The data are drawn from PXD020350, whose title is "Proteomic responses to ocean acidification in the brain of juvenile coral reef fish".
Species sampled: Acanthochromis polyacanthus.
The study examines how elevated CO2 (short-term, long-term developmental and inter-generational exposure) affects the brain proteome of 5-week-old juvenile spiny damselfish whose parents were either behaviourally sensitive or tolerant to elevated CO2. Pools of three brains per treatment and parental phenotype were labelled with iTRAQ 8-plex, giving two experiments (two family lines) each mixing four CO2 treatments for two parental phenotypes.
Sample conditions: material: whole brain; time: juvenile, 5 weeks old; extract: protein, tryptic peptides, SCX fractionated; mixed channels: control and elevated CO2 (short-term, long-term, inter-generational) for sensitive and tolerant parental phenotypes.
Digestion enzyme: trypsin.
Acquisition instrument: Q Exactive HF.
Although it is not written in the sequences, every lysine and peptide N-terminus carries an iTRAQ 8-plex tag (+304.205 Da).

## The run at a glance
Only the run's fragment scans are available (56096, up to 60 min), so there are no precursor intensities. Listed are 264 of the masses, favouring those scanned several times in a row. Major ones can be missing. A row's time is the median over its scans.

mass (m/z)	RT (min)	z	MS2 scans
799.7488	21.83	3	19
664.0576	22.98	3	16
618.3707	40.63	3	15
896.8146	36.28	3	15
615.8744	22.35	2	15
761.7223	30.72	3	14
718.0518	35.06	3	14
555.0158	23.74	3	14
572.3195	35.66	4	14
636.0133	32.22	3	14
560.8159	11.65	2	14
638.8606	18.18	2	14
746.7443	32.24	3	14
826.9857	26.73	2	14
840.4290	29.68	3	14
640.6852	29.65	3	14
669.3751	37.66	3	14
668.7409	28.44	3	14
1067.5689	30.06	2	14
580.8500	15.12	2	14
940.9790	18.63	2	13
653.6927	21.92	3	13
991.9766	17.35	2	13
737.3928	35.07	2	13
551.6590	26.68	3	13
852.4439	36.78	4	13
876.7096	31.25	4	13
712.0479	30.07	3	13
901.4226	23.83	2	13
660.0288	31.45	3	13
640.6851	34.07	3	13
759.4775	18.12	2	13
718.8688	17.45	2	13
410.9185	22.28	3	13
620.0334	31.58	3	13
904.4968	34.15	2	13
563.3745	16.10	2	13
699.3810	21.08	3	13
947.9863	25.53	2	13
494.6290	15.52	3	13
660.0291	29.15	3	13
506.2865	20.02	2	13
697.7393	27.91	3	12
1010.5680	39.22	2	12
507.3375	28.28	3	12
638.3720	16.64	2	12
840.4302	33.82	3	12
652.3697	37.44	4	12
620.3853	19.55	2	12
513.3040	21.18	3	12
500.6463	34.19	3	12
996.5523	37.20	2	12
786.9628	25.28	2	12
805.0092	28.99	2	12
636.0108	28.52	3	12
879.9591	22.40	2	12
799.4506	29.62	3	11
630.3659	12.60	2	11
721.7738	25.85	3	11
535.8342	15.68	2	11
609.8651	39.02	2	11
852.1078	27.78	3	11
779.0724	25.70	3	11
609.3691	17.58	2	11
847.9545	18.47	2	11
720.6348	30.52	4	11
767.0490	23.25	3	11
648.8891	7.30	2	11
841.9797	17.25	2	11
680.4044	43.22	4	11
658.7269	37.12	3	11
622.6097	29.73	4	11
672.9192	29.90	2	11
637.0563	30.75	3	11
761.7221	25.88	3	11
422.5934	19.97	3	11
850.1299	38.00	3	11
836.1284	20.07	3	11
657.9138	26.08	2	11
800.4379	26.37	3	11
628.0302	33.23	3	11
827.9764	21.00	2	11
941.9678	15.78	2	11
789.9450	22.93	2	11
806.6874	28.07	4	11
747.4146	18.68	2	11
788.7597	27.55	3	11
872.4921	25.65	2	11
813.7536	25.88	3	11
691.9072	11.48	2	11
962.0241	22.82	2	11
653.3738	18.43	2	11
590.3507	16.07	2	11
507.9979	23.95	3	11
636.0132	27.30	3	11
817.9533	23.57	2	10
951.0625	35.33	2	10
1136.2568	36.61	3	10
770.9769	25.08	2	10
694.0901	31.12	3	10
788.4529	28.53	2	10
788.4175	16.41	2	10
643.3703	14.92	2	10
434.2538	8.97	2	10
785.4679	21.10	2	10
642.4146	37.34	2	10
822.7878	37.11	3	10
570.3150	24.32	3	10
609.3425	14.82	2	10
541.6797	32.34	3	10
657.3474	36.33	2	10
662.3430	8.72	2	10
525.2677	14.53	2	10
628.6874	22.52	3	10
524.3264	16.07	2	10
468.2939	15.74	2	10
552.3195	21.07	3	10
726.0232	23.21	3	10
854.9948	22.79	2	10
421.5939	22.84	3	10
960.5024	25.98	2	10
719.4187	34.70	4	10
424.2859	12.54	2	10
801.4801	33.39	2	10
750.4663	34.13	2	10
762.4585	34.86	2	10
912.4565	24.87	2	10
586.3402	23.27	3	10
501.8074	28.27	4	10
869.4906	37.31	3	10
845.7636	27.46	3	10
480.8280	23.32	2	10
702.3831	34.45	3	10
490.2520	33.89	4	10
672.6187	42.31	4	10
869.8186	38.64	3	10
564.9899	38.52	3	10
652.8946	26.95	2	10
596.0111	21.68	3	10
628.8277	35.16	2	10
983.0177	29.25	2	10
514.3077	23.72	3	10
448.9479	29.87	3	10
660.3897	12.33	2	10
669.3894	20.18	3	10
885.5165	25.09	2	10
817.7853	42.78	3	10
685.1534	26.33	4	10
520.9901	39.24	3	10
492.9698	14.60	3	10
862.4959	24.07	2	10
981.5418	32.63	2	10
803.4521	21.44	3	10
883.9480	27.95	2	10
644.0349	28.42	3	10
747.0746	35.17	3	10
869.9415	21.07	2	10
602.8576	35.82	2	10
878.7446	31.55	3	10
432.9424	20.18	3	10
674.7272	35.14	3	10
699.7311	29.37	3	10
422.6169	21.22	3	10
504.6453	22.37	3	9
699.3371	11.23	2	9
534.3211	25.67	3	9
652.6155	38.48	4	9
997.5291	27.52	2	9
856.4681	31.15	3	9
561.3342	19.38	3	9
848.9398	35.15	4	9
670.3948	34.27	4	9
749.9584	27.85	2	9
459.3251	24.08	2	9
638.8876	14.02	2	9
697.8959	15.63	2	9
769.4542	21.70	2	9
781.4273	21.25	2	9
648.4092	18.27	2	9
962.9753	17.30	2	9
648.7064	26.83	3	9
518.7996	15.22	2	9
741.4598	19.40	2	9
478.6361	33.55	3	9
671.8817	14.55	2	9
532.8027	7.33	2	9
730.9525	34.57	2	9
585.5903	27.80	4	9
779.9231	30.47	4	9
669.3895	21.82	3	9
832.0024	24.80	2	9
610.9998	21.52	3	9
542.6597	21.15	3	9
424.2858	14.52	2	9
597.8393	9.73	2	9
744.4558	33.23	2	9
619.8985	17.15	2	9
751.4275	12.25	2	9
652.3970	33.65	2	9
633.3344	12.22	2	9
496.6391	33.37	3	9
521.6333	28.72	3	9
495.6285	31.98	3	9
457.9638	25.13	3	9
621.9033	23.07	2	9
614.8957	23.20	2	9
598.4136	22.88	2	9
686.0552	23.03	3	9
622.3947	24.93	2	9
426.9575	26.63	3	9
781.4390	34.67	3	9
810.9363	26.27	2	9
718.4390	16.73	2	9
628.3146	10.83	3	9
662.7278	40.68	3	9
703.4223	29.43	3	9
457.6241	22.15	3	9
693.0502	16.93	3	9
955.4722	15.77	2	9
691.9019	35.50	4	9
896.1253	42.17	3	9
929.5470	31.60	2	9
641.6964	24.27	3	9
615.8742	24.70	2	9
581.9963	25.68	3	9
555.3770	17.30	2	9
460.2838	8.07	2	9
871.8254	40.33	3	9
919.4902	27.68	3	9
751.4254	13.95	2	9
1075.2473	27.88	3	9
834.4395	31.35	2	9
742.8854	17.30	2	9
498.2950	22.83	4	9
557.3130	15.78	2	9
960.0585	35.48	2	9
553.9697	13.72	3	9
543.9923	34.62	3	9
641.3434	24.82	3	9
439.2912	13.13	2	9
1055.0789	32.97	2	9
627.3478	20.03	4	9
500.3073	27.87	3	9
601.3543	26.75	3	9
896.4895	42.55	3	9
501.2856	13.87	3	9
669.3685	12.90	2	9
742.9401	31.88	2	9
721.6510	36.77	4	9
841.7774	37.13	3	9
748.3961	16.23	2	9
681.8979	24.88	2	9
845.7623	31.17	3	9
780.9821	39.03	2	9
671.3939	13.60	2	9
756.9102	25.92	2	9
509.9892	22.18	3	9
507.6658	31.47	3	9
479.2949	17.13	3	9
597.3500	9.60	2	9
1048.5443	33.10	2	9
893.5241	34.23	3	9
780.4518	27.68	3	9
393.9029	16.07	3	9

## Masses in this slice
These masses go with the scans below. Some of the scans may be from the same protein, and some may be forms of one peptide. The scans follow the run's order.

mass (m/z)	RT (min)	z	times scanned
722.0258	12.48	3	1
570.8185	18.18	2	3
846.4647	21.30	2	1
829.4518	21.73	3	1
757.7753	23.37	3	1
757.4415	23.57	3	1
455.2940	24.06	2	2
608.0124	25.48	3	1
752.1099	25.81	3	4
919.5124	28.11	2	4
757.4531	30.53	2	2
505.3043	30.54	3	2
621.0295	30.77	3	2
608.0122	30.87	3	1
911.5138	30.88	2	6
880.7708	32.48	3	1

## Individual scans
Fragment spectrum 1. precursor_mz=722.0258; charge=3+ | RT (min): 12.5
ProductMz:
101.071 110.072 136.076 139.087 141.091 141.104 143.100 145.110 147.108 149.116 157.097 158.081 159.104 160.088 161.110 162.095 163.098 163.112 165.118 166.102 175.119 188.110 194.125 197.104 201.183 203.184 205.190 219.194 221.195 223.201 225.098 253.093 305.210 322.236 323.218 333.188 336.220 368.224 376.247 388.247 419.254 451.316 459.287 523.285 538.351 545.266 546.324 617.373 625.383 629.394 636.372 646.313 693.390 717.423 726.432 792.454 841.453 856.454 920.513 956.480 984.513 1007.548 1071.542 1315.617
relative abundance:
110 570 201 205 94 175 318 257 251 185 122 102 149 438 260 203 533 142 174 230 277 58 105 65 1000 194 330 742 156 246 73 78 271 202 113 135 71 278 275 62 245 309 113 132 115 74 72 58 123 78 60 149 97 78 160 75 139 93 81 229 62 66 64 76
ID: AM(ox)IGYQSHDDTSSK
Est. probability: 0.90
Protein: Eukaryotic translation initiation factor 4E family member 1c (A0A3Q1FKS6)
Assigned peaks: Imm-Q 101.071; Imm-H 110.072; Imm-Y 136.076; intact tag 305.210; b1 376.247; y1 451.316; b2-CH4SO 459.287; b2 523.285; y2 538.351; y3 625.383; b4-CH4SO 629.394; b3 636.372; y9-NH3^2 646.313; b4 693.390; y4 726.432; b5-CH4SO 792.454; y5 841.453; b5 856.454; b6-CH4SO 920.513; y6 956.480; b6 984.513; b7-CH4SO 1007.548; b7 1071.542

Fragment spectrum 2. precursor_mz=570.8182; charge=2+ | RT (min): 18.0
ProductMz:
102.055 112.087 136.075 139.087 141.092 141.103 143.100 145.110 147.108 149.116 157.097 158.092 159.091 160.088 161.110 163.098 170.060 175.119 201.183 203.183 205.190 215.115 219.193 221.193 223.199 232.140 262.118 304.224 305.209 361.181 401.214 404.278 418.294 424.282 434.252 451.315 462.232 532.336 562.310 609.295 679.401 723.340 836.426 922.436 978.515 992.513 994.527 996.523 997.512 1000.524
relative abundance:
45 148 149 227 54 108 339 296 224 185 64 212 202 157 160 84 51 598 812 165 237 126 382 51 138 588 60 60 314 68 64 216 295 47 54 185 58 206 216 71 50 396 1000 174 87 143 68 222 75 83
ID: INFTEGR
Est. probability: 0.99
Protein: Glucose-6-phosphate isomerase (A0A3Q1GNC7)
Assigned peaks: Imm-E 102.055; Imm-R-NH3 112.087; y1-NH3 158.092; y1 175.119; y2-NH3 215.115; y2 232.140; intact tag 305.209; y3 361.181; b1 418.294; y4 462.232; b2 532.336; precursor-NH3^2 562.310; y5 609.295; b3 679.401; y6 723.340

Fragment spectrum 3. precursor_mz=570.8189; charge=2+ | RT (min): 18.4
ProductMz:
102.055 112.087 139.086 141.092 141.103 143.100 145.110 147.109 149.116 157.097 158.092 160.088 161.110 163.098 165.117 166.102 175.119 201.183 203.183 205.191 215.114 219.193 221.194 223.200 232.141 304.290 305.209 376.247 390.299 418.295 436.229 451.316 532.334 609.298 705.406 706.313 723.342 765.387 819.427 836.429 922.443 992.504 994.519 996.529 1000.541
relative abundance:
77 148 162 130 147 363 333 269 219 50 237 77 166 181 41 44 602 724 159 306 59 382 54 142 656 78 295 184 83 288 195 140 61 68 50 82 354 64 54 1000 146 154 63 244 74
The same precursor as scan 2 and at about the same time. Shared peaks include scan 2's b1, b2, y1, y2, y5 and y6.
ID: INFTEGR
Est. probability: 0.90
Protein: Glucose-6-phosphate isomerase (A0A3Q1GNC7)
Assigned peaks: Imm-E 102.055; Imm-R-NH3 112.087; y1-NH3 158.092; y1 175.119; y2-NH3 215.114; y2 232.141; a1 390.299; b1 418.295; b2 532.334; y5 609.298; y6-NH3 706.313; y6 723.342

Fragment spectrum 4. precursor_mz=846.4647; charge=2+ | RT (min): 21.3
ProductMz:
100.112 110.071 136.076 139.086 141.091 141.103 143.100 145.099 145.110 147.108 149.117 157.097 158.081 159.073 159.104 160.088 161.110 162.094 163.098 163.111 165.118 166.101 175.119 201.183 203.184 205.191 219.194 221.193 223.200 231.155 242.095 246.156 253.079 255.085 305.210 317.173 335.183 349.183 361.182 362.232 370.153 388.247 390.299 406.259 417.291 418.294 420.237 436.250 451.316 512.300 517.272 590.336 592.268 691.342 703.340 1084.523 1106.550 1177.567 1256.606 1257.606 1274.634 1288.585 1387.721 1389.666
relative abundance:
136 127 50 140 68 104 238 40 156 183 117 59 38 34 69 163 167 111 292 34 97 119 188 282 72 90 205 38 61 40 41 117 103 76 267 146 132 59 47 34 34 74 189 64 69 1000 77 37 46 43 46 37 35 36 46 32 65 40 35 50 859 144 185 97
ID: LPAGATSVVGGESSR
Est. probability: 0.99
Protein: Charged multivesicular body protein 1A (A0A3Q1FK44)
Assigned peaks: y1 175.119; intact tag 305.210; y3 349.183; a1 390.299; b1 418.294; y6 592.268; y7 691.342; y12 1106.550; y13 1177.567; y14-H2O 1256.606; y14-NH3 1257.606; y14 1274.634

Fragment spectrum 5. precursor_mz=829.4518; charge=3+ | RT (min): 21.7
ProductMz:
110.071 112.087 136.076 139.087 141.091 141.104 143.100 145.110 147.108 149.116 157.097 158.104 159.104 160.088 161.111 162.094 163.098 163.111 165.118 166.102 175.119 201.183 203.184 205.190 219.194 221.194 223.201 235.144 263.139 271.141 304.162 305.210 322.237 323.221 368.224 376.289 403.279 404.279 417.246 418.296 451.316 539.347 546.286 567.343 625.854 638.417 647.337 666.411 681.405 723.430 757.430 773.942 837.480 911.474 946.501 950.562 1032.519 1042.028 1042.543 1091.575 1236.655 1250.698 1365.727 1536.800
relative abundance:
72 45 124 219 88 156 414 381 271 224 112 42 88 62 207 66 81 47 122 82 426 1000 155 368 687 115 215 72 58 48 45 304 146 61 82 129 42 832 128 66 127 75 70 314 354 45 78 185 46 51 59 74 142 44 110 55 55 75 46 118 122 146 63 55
ID: VYVGNLGNN(deam)GNKTELER
Est. probability: 0.99
Protein: Serine/arginine-rich splicing factor 3 (A0A3Q1FDS0)
Assigned peaks: Imm-R-NH3 112.087; Imm-Y 136.076; y1 175.119; int(VGN) 271.141; y2 304.162; intact tag 305.210; a1 376.289; b1 404.279; y3 417.246; a2 539.347; y4 546.286; b2 567.343; y8^2 625.854; a3 638.417; y5 647.337; b3 666.411; b4 723.430; b5 837.480; b6 950.562; y16^2 1042.028; b9 1236.655; y8 1250.698; y9 1365.727; y11 1536.800

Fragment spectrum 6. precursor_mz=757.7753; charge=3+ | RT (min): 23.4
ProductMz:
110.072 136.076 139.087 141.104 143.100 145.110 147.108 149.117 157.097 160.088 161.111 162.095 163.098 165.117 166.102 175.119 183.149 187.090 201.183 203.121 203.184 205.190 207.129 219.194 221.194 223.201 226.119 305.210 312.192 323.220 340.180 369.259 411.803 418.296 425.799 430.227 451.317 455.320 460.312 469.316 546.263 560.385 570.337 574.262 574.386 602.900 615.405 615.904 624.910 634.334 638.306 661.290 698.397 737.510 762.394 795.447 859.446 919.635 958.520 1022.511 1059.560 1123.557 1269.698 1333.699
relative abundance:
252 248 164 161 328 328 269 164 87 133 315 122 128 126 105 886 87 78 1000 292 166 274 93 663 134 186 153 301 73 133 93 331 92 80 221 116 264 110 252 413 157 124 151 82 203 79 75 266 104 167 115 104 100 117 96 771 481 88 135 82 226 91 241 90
ID: KLSPITYPQGLAM(ox)AR picked at isotope +1
Est. probability: 0.99
Protein: small monomeric GTPase (A0A3Q1FTQ6)
Assigned peaks: Imm-Y 136.076; y1 175.119; intact tag 305.210; int(PIT) 312.192; b1^2 369.259; b2^2 425.799; y8^2 430.227; b3-H2O^2 460.312; b3^2 469.316; y6-CH4SO 570.337; b5^2 574.386; b6-H2O^2 615.904; b6^2 624.910; y6 634.334; y7-CH4SO 698.397; b1 737.510; y7 762.394; y8-CH4SO 795.447; y8 859.446; y9 1022.511; y10-CH4SO 1059.560; y10 1123.557; y12-CH4SO 1269.698; y12 1333.699

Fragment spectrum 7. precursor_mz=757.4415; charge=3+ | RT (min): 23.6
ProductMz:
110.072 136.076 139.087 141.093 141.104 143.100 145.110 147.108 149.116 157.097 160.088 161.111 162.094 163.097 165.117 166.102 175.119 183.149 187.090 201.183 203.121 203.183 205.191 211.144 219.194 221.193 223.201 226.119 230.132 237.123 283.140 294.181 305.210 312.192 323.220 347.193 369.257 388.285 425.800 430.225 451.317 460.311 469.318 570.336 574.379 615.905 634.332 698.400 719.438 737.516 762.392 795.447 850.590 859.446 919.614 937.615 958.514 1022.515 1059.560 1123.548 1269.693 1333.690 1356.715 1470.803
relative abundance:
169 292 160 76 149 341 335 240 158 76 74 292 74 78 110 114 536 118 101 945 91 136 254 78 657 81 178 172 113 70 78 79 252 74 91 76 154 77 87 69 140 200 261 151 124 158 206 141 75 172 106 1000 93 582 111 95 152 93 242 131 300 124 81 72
ID: KLSPITYPQGLAM(ox)AR
Est. probability: 0.99
Protein: small monomeric GTPase (A0A3Q1FTQ6)
Assigned peaks: Imm-Y 136.076; y1 175.119; int(PQG) 283.140; int(PIT-H2O) 294.181; intact tag 305.210; int(PIT) 312.192; b1^2 369.257; b2^2 425.800; y8^2 430.225; b3-H2O^2 460.311; b3^2 469.318; y6-CH4SO 570.336; b5^2 574.379; b6-H2O^2 615.905; y6 634.332; b1 737.516; y7 762.392; y8-CH4SO 795.447; b2 850.590; y8 859.446; b3-H2O 919.614; b3 937.615; y9-CH4SO 958.514; y9 1022.515; y10-CH4SO 1059.560; y10 1123.548; y12-CH4SO 1269.693; y12 1333.690; y13-CH4SO 1356.715

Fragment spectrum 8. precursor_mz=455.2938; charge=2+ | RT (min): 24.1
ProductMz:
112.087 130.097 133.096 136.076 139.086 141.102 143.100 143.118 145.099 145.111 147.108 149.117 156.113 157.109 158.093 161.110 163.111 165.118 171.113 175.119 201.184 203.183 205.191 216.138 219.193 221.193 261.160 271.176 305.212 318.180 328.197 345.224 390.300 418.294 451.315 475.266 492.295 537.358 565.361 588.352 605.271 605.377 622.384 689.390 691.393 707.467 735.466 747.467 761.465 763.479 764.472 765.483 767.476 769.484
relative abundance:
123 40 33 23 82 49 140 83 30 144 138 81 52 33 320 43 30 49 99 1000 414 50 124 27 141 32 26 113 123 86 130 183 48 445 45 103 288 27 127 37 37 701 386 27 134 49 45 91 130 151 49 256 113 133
ID: not identified

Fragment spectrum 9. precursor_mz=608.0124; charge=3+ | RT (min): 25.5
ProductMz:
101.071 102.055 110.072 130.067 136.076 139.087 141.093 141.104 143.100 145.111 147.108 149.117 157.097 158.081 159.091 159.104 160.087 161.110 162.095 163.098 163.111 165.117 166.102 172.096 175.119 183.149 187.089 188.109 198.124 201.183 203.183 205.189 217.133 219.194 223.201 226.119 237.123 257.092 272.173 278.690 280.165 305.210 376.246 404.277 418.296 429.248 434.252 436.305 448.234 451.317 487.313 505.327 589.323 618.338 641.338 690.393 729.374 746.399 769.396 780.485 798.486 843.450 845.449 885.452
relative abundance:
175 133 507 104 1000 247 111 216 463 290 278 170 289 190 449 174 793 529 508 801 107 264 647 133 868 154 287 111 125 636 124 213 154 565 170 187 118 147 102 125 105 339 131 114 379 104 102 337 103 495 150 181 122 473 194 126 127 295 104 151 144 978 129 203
ID: LSPITYPQGLAMAR
Est. probability: 0.99
Protein: small monomeric GTPase (A0A3Q1FTQ6)
Assigned peaks: Imm-Q 101.071; Imm-Y 136.076; y1 175.119; intact tag 305.210; b1 418.296; y4 448.234; b2-H2O 487.313; b2 505.327; y6 618.338; y7-NH3 729.374; y7 746.399; y8 843.450

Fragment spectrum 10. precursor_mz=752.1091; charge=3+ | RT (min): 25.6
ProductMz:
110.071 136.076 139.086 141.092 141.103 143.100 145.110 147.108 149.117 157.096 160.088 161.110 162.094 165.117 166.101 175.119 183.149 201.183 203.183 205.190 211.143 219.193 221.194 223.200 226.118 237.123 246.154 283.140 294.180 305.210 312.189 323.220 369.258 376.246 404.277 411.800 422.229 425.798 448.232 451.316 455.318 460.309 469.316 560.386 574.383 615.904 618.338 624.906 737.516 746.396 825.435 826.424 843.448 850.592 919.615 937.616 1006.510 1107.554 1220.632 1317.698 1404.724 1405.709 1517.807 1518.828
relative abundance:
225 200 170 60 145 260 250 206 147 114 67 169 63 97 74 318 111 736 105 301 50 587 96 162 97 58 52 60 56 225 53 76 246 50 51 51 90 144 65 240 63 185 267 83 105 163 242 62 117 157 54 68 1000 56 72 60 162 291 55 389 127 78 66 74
Against scan 7, the neutral mass is about 16.00 Da lighter. Recurring here: scan 7's b1, b1^2, b2, b2^2, b3, b3^2, b5^2 and y1. Moved by the same mass, divided by the ion's charge: that scan's y6 to 618.338, y7 to 746.396, y8 to 843.448, y8^2 to 422.229, y9 to 1006.510.
ID: KLSPITYPQGLAMAR
Est. probability: 0.99
Protein: small monomeric GTPase (A0A3Q1FTQ6)
Assigned peaks: Imm-Y 136.076; y1 175.119; int(PI-CO) 183.149; int(PI) 211.143; int(PQ) 226.118; y2 246.154; int(PQG) 283.140; int(PIT-H2O) 294.180; intact tag 305.210; int(PIT) 312.189; b1^2 369.258; y8^2 422.229; b2^2 425.798; y4 448.232; b3-H2O^2 460.309; b3^2 469.316; b5^2 574.383; b6-H2O^2 615.904; y6 618.338; b6^2 624.906; b1 737.516; y7 746.396; y8-NH3 826.424; y8 843.448; b2 850.592; b3-H2O 919.615; b3 937.616; y9 1006.510; y10 1107.554; y11 1220.632; y12 1317.698; y13 1404.724; y14 1517.807

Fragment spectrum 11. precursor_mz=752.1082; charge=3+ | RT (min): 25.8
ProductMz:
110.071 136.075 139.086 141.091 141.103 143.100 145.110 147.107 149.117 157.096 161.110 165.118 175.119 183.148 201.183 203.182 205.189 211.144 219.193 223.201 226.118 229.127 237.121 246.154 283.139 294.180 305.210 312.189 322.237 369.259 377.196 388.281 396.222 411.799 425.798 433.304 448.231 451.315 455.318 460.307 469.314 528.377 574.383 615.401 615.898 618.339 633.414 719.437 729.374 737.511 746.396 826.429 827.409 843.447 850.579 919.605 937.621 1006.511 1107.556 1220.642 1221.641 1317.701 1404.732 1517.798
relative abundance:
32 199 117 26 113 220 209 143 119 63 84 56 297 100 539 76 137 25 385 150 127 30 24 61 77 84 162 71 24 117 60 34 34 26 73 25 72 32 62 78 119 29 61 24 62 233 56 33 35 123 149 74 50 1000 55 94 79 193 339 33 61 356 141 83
The same precursor as scan 10 and at about the same time. Recurring here: scan 10's y7, y8, y9, y10, y11, y12, y13 and y14.
ID: KLSPITYPQGLAMAR
Est. probability: 0.99
Protein: small monomeric GTPase (A0A3Q1FTQ6)
Assigned peaks: Imm-Y 136.075; y1 175.119; int(PI-CO) 183.148; int(PI) 211.144; int(PQ) 226.118; y2-NH3 229.127; y2 246.154; int(PQG) 283.139; int(PIT-H2O) 294.180; intact tag 305.210; int(PIT) 312.189; b1^2 369.259; y3 377.196; int(PQGL) 396.222; b2^2 425.798; y4 448.231; b3-H2O^2 460.307; b3^2 469.314; b5^2 574.383; b6-H2O^2 615.898; y6 618.339; y7-NH3 729.374; b1 737.511; y7 746.396; y8-NH3 826.429; y8 843.447; b3-H2O 919.605; b3 937.621; y9 1006.511; y10 1107.556; y11 1220.642; y12 1317.701; y13 1404.732; y14 1517.798

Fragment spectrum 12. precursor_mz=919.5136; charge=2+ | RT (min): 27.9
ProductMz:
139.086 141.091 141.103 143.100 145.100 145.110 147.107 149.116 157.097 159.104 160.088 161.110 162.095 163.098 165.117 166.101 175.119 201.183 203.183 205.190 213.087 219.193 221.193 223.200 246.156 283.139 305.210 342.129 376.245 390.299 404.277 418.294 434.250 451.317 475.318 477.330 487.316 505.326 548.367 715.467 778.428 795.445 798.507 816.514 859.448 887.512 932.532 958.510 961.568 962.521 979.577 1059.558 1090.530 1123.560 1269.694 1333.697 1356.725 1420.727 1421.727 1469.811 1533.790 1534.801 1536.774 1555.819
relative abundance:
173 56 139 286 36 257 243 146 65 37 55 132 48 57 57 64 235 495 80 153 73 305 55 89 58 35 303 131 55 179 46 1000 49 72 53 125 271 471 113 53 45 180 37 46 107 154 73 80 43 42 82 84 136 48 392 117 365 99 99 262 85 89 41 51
Against scan 9, the neutral mass is about 16.00 Da heavier. Shared peaks include scan 9's b1, b2 and y1. Moved by the same mass: that scan's y8 to 859.448.
ID: LSPITYPQGLAM(ox)AR
Est. probability: 0.99
Protein: small monomeric GTPase (A0A3Q1FTQ6)
Assigned peaks: y1 175.119; y2 246.156; int(PQG) 283.139; a1 390.299; b1 418.294; a2 477.330; b2-H2O 487.316; b2 505.326; b4 715.467; y8-CH4SO 795.445; b5-H2O 798.507; b5 816.514; y8 859.448; precursor-CH4SO^2 887.512; y9-CH4SO 958.510; b6-H2O 961.568; b6 979.577; y10-CH4SO 1059.558; y10 1123.560; y12-CH4SO 1269.694; y12 1333.697; y13-CH4SO 1356.725; y13 1420.727; y13 13C 1421.727

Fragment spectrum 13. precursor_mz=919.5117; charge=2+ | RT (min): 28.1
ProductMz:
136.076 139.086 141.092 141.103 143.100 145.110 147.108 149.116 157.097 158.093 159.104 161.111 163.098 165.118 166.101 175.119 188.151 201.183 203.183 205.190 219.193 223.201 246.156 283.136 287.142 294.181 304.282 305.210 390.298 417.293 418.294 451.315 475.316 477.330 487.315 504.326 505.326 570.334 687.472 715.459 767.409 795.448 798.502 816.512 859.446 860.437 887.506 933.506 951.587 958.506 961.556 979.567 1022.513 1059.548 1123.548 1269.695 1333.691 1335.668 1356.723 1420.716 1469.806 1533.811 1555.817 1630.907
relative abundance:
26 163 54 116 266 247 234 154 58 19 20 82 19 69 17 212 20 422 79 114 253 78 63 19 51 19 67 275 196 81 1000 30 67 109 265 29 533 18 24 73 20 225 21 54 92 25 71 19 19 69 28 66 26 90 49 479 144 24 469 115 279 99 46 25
Same precursor as scan 12 and at about the same time. Shared peaks include scan 12's b5, b6, y1, y2, y8, y10, y12 and y13.
ID: LSPITYPQGLAM(ox)AR
Est. probability: 0.99
Protein: small monomeric GTPase (A0A3Q1FTQ6)
Assigned peaks: Imm-Y 136.076; y1-NH3 158.093; y1 175.119; y2 246.156; int(PQG) 283.136; intact tag 305.210; a1 390.298; b1 418.294; a2 477.330; b2-H2O 487.315; b2 505.326; y6-CH4SO 570.334; a4 687.472; b4 715.459; y8-CH4SO 795.448; b5-H2O 798.502; b5 816.512; y8 859.446; precursor-CH4SO^2 887.506; y9-CH4SO 958.506; b6-H2O 961.556; b6 979.567; y9 1022.513; y10-CH4SO 1059.548; y10 1123.548; y12-CH4SO 1269.695; y12 1333.691; y13-CH4SO 1356.723; y13 1420.716

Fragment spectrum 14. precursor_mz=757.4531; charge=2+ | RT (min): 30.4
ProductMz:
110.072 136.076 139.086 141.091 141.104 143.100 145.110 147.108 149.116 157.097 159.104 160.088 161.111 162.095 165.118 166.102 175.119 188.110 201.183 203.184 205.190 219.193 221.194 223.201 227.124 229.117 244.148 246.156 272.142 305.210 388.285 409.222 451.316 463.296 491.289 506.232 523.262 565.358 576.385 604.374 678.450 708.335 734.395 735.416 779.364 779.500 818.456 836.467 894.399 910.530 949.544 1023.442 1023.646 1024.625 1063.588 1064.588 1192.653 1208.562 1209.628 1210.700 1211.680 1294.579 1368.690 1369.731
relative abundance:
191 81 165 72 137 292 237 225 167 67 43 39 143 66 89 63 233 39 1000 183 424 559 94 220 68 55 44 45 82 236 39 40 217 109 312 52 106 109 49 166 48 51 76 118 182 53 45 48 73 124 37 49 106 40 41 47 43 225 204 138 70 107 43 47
ID: WLMTLNK
Est. probability: 0.99
Protein: Eukaryotic translation initiation factor 4E family member 1c (A0A3Q1FKS6)
Assigned peaks: intact tag 305.210; y1 451.316; a1 463.296; b1 491.289; y2 565.358; a2 576.385; b2 604.374; y3 678.450; b3 735.416; y4 779.500; b4-H2O 818.456; b4 836.467; y5 910.530; b5 949.544; b6 1063.588; b6 13C 1064.588

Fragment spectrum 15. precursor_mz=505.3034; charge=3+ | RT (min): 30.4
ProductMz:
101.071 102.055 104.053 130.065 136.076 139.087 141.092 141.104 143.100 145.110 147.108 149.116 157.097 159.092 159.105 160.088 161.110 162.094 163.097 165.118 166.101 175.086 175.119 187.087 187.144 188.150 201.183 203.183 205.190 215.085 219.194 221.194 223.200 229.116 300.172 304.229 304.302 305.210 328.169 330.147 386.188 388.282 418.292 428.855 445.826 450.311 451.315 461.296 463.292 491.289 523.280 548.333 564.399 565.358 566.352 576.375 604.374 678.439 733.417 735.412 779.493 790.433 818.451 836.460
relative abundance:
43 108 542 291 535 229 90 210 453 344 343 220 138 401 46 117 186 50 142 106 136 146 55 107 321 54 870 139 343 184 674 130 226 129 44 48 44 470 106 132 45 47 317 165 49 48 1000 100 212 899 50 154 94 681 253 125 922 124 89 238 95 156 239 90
Same neutral mass as scan 14, at another charge and at about the same time. Shared peaks include scan 14's b1, b2, b3, b4, y1, y2, y3 and y4.
ID: WLMTLNK
Est. probability: 0.99
Protein: Eukaryotic translation initiation factor 4E family member 1c (A0A3Q1FKS6)
Assigned peaks: Imm-M 104.053; Imm-W 159.092; intact tag 305.210; y1 451.315; a1 463.292; b1 491.289; y2-NH3 548.333; y2 565.358; a2 576.375; b2 604.374; y3 678.439; b3 735.412; y4 779.493; b4-H2O 818.451; b4 836.460

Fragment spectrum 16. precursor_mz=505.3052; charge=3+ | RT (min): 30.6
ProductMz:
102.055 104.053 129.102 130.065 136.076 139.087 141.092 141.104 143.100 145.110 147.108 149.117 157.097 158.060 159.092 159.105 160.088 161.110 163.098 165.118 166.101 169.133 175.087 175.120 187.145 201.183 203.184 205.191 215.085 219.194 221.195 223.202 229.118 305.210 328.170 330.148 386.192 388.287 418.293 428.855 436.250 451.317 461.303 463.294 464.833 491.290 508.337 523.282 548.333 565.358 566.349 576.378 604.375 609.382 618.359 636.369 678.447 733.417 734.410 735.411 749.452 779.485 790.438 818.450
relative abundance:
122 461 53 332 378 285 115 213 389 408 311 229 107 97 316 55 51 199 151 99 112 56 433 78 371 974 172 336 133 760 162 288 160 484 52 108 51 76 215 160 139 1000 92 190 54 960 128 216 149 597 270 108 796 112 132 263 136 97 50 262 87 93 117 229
The same neutral mass as scan 14, at another charge and at about the same time. Shared peaks include scan 14's b1, b2, b3, y1, y2, y3 and y4.
ID: WLMTLNK
Est. probability: 0.99
Protein: Eukaryotic translation initiation factor 4E family member 1c (A0A3Q1FKS6)
Assigned peaks: Imm-M 104.053; Imm-W 159.092; intact tag 305.210; y1 451.317; a1 463.294; b1 491.290; y2-NH3 548.333; y2 565.358; a2 576.378; b2 604.375; y3 678.447; b3 735.411; y4 779.485; b4-H2O 818.450

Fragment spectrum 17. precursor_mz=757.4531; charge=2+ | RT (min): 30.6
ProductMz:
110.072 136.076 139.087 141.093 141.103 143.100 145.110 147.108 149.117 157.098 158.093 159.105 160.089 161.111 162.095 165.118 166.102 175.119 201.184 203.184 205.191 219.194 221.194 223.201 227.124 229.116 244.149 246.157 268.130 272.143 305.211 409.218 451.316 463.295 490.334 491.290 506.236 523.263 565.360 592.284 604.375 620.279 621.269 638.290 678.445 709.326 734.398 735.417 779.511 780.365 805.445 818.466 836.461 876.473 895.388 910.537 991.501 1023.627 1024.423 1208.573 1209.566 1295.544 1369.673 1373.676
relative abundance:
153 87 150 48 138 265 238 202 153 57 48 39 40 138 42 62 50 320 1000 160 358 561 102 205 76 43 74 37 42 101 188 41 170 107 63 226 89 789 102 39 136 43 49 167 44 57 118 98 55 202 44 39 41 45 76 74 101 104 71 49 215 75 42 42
Same precursor as scan 14 and at about the same time. Shared peaks include that scan's b1, b2, b3, b4, y1, y2, y3 and y5.
ID: WLMTLNK
Est. probability: 0.90
Protein: Eukaryotic translation initiation factor 4E family member 1c (A0A3Q1FKS6)
Assigned peaks: intact tag 305.211; y1 451.316; a1 463.295; b1 491.290; y2 565.360; b2 604.375; y3 678.445; b3 735.417; b4 836.461; y5 910.537; y6 1023.627

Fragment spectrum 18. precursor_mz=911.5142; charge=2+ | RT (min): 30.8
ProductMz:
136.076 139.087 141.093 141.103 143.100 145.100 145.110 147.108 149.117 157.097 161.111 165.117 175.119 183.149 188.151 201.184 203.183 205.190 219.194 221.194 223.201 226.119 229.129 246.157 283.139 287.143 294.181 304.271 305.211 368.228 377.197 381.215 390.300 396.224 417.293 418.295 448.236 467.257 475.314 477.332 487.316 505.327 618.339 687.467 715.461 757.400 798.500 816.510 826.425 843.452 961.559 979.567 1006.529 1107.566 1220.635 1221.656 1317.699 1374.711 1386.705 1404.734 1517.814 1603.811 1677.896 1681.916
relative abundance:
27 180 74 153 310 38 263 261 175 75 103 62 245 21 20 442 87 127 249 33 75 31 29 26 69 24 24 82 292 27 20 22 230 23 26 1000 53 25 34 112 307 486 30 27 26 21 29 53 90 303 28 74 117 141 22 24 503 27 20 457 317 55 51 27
The same neutral mass as scan 9, at another charge, but 5 min later. Recurring here: scan 9's b1, b2, y1, y4, y6 and y8.
ID: LSPITYPQGLAMAR
Est. probability: 0.99
Protein: small monomeric GTPase (A0A3Q1FTQ6)
Assigned peaks: Imm-Y 136.076; y1 175.119; int(PQ) 226.119; y2-NH3 229.129; y2 246.157; int(PQG) 283.139; intact tag 305.211; y3 377.197; a1 390.300; int(PQGL) 396.224; b1 418.295; y4 448.236; a2 477.332; b2-H2O 487.316; b2 505.327; y6 618.339; a4 687.467; b4 715.461; b5-H2O 798.500; b5 816.510; y8-NH3 826.425; y8 843.452; b6-H2O 961.559; b6 979.567; y9 1006.529; y10 1107.566; y11 1220.635; y12 1317.699; y13-H2O 1386.705; y13 1404.734

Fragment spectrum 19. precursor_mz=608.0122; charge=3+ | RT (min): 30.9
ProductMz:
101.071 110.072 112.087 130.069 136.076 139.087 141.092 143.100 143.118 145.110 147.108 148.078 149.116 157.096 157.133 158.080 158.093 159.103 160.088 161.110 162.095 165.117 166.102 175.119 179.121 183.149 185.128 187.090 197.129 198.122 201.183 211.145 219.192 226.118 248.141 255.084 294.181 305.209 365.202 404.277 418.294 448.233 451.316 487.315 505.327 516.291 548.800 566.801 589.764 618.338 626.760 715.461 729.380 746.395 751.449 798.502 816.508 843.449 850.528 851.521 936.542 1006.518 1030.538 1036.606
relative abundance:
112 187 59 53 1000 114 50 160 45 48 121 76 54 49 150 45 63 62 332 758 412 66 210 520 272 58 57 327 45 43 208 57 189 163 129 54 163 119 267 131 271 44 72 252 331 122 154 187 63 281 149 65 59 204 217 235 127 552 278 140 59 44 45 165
The same precursor as scan 9, but 5 min later. Recurring here: that scan's b1, b2, y1, y4, y6, y7 and y8.
ID: LSPITYPQGLAMAR
Est. probability: 0.99
Protein: small monomeric GTPase (A0A3Q1FTQ6)
Assigned peaks: Imm-Q 101.071; Imm-R-NH3 112.087; Imm-Y 136.076; y1-NH3 158.093; y1 175.119; intact tag 305.209; b1 418.294; y4 448.233; b2-H2O 487.315; b2 505.327; y6 618.338; b4 715.461; y7 746.395; b5-H2O 798.502; b5 816.508; y8 843.449; y9 1006.518

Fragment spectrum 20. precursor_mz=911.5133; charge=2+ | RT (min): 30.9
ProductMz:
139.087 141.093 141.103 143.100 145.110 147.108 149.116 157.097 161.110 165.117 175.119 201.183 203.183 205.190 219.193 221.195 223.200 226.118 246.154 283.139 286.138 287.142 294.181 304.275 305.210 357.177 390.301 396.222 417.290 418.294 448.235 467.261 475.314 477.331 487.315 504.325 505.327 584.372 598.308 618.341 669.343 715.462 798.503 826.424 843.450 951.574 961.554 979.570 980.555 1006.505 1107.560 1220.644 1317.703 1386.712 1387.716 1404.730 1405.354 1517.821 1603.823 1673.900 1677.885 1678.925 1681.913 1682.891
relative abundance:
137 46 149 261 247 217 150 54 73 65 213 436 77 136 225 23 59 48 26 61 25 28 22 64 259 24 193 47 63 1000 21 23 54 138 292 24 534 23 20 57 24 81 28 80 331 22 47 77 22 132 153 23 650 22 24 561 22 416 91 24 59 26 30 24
The same precursor as scan 18 and at about the same time. The peaks in common include that scan's y2, y4, y6, y8, y10, y11, y12 and y13.
ID: LSPITYPQGLAMAR
Est. probability: 0.99
Protein: small monomeric GTPase (A0A3Q1FTQ6)
Assigned peaks: y1 175.119; int(PQ) 226.118; y2 246.154; int(PQG) 283.139; intact tag 305.210; a1 390.301; int(PQGL) 396.222; b1 418.294; y4 448.235; int(PQGLA) 467.261; a2 477.331; b2-H2O 487.315; b2 505.327; b3-H2O 584.372; y6 618.341; b4 715.462; b5-H2O 798.503; y8-NH3 826.424; y8 843.450; b6-H2O 961.554; b6 979.570; y9 1006.505; y10 1107.560; y11 1220.644; y12 1317.703; y13-H2O 1386.712; y13-NH3 1387.716; y13 1404.730

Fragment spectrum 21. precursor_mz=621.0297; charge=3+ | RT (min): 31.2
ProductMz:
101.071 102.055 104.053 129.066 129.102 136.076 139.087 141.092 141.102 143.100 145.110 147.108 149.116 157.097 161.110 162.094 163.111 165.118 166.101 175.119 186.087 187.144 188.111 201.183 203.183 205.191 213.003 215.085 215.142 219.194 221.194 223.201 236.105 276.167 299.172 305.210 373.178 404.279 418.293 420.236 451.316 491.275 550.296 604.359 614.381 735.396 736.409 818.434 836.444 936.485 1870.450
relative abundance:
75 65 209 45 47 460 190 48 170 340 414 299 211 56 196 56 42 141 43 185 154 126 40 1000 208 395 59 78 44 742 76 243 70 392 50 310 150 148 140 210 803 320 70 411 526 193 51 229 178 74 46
ID: DAIMTIGQLYK
Est. probability: 0.99
Protein: Eukaryotic translation initiation factor 4E family member 1c (A0A3Q1FKS6)
Assigned peaks: Imm-Q 101.071; Imm-M 104.053; Imm-Y 136.076; int(IGQ) 299.172; intact tag 305.210; b1 420.236; y1 451.316; b2 491.275; b3 604.359; y2 614.381; b4 735.396; b5-H2O 818.434; b5 836.444

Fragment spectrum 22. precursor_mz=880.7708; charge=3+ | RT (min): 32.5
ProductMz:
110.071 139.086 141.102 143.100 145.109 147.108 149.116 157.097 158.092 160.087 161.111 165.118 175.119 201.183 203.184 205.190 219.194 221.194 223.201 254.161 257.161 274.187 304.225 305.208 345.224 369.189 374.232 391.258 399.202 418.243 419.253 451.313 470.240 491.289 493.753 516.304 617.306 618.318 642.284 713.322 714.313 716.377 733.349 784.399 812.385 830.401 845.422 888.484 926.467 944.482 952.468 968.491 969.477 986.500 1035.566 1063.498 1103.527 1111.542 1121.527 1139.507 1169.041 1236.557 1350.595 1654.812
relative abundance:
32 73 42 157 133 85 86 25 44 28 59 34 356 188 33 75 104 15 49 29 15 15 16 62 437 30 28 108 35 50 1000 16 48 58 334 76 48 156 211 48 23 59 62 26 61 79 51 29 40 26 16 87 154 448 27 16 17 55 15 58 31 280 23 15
ID: NPPGFAFVEFEDPRDASDAVR
Est. probability: 0.99
Protein: Serine/arginine-rich splicing factor 3 (A0A3Q1FDS0)
Assigned peaks: y1-NH3 158.092; y1 175.119; int(PR) 254.161; y2-NH3 257.161; y2 274.187; y3 345.224; int(DPR) 369.189; a1 391.258; int(PPGF) 399.202; b1 419.253; int(PPGFA) 470.240; y9^2 493.753; b2 516.304; int(PPGFAF) 617.306; y6 618.318; int(PRDASD) 642.284; y7 733.349; b6 888.484; y9-H2O 968.491; y9-NH3 969.477; y9 986.500; b7 1035.566; y20^2 1111.542; b12 1654.812

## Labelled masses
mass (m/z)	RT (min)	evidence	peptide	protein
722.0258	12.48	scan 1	AM(ox)IGYQSHDDTSSK	Eukaryotic translation initiation factor 4E family member 1c (A0A3Q1FKS6)
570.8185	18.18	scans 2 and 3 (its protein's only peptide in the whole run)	INFTEGR	Glucose-6-phosphate isomerase (A0A3Q1GNC7) (rests on one peptide)
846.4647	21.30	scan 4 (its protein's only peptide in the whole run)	LPAGATSVVGGESSR	Charged multivesicular body protein 1A (A0A3Q1FK44) (rests on one peptide)
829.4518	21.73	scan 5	VYVGNLGNN(deam)GNKTELER	Serine/arginine-rich splicing factor 3 (A0A3Q1FDS0)
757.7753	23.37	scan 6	KLSPITYPQGLAM(ox)AR picked at isotope +1	small monomeric GTPase (A0A3Q1FTQ6)
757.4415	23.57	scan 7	KLSPITYPQGLAM(ox)AR	small monomeric GTPase (A0A3Q1FTQ6)
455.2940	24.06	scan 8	unknown	-
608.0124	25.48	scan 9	LSPITYPQGLAMAR	small monomeric GTPase (A0A3Q1FTQ6)
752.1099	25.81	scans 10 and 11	KLSPITYPQGLAMAR	small monomeric GTPase (A0A3Q1FTQ6)
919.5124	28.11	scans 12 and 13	LSPITYPQGLAM(ox)AR	small monomeric GTPase (A0A3Q1FTQ6)
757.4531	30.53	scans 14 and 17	WLMTLNK	Eukaryotic translation initiation factor 4E family member 1c (A0A3Q1FKS6)
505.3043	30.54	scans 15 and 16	WLMTLNK	Eukaryotic translation initiation factor 4E family member 1c (A0A3Q1FKS6)
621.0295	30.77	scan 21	DAIMTIGQLYK	Eukaryotic translation initiation factor 4E family member 1c (A0A3Q1FKS6)
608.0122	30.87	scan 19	LSPITYPQGLAMAR	small monomeric GTPase (A0A3Q1FTQ6)
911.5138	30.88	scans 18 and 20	LSPITYPQGLAMAR	small monomeric GTPase (A0A3Q1FTQ6)
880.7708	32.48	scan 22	NPPGFAFVEFEDPRDASDAVR	Serine/arginine-rich splicing factor 3 (A0A3Q1FDS0)

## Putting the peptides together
- Scans 1, 14, 15, 16, 17 and 21: 3 peptides of Eukaryotic translation initiation factor 4E family member 1c (A0A3Q1FKS6). These scans cover residues 106-112, 167-177 and 186-199 of its 210 residues.
- Scans 5 and 22: 2 peptides of Serine/arginine-rich splicing factor 3 (A0A3Q1FDS0). These scans cover residues 68-84 and 100-120 of its 175 residues.
- Scans 6, 7, 9, 10, 11, 12, 13, 18, 19 and 20: 2 peptides of small monomeric GTPase (A0A3Q1FTQ6). These scans cover residues 133-147 of its 202 residues.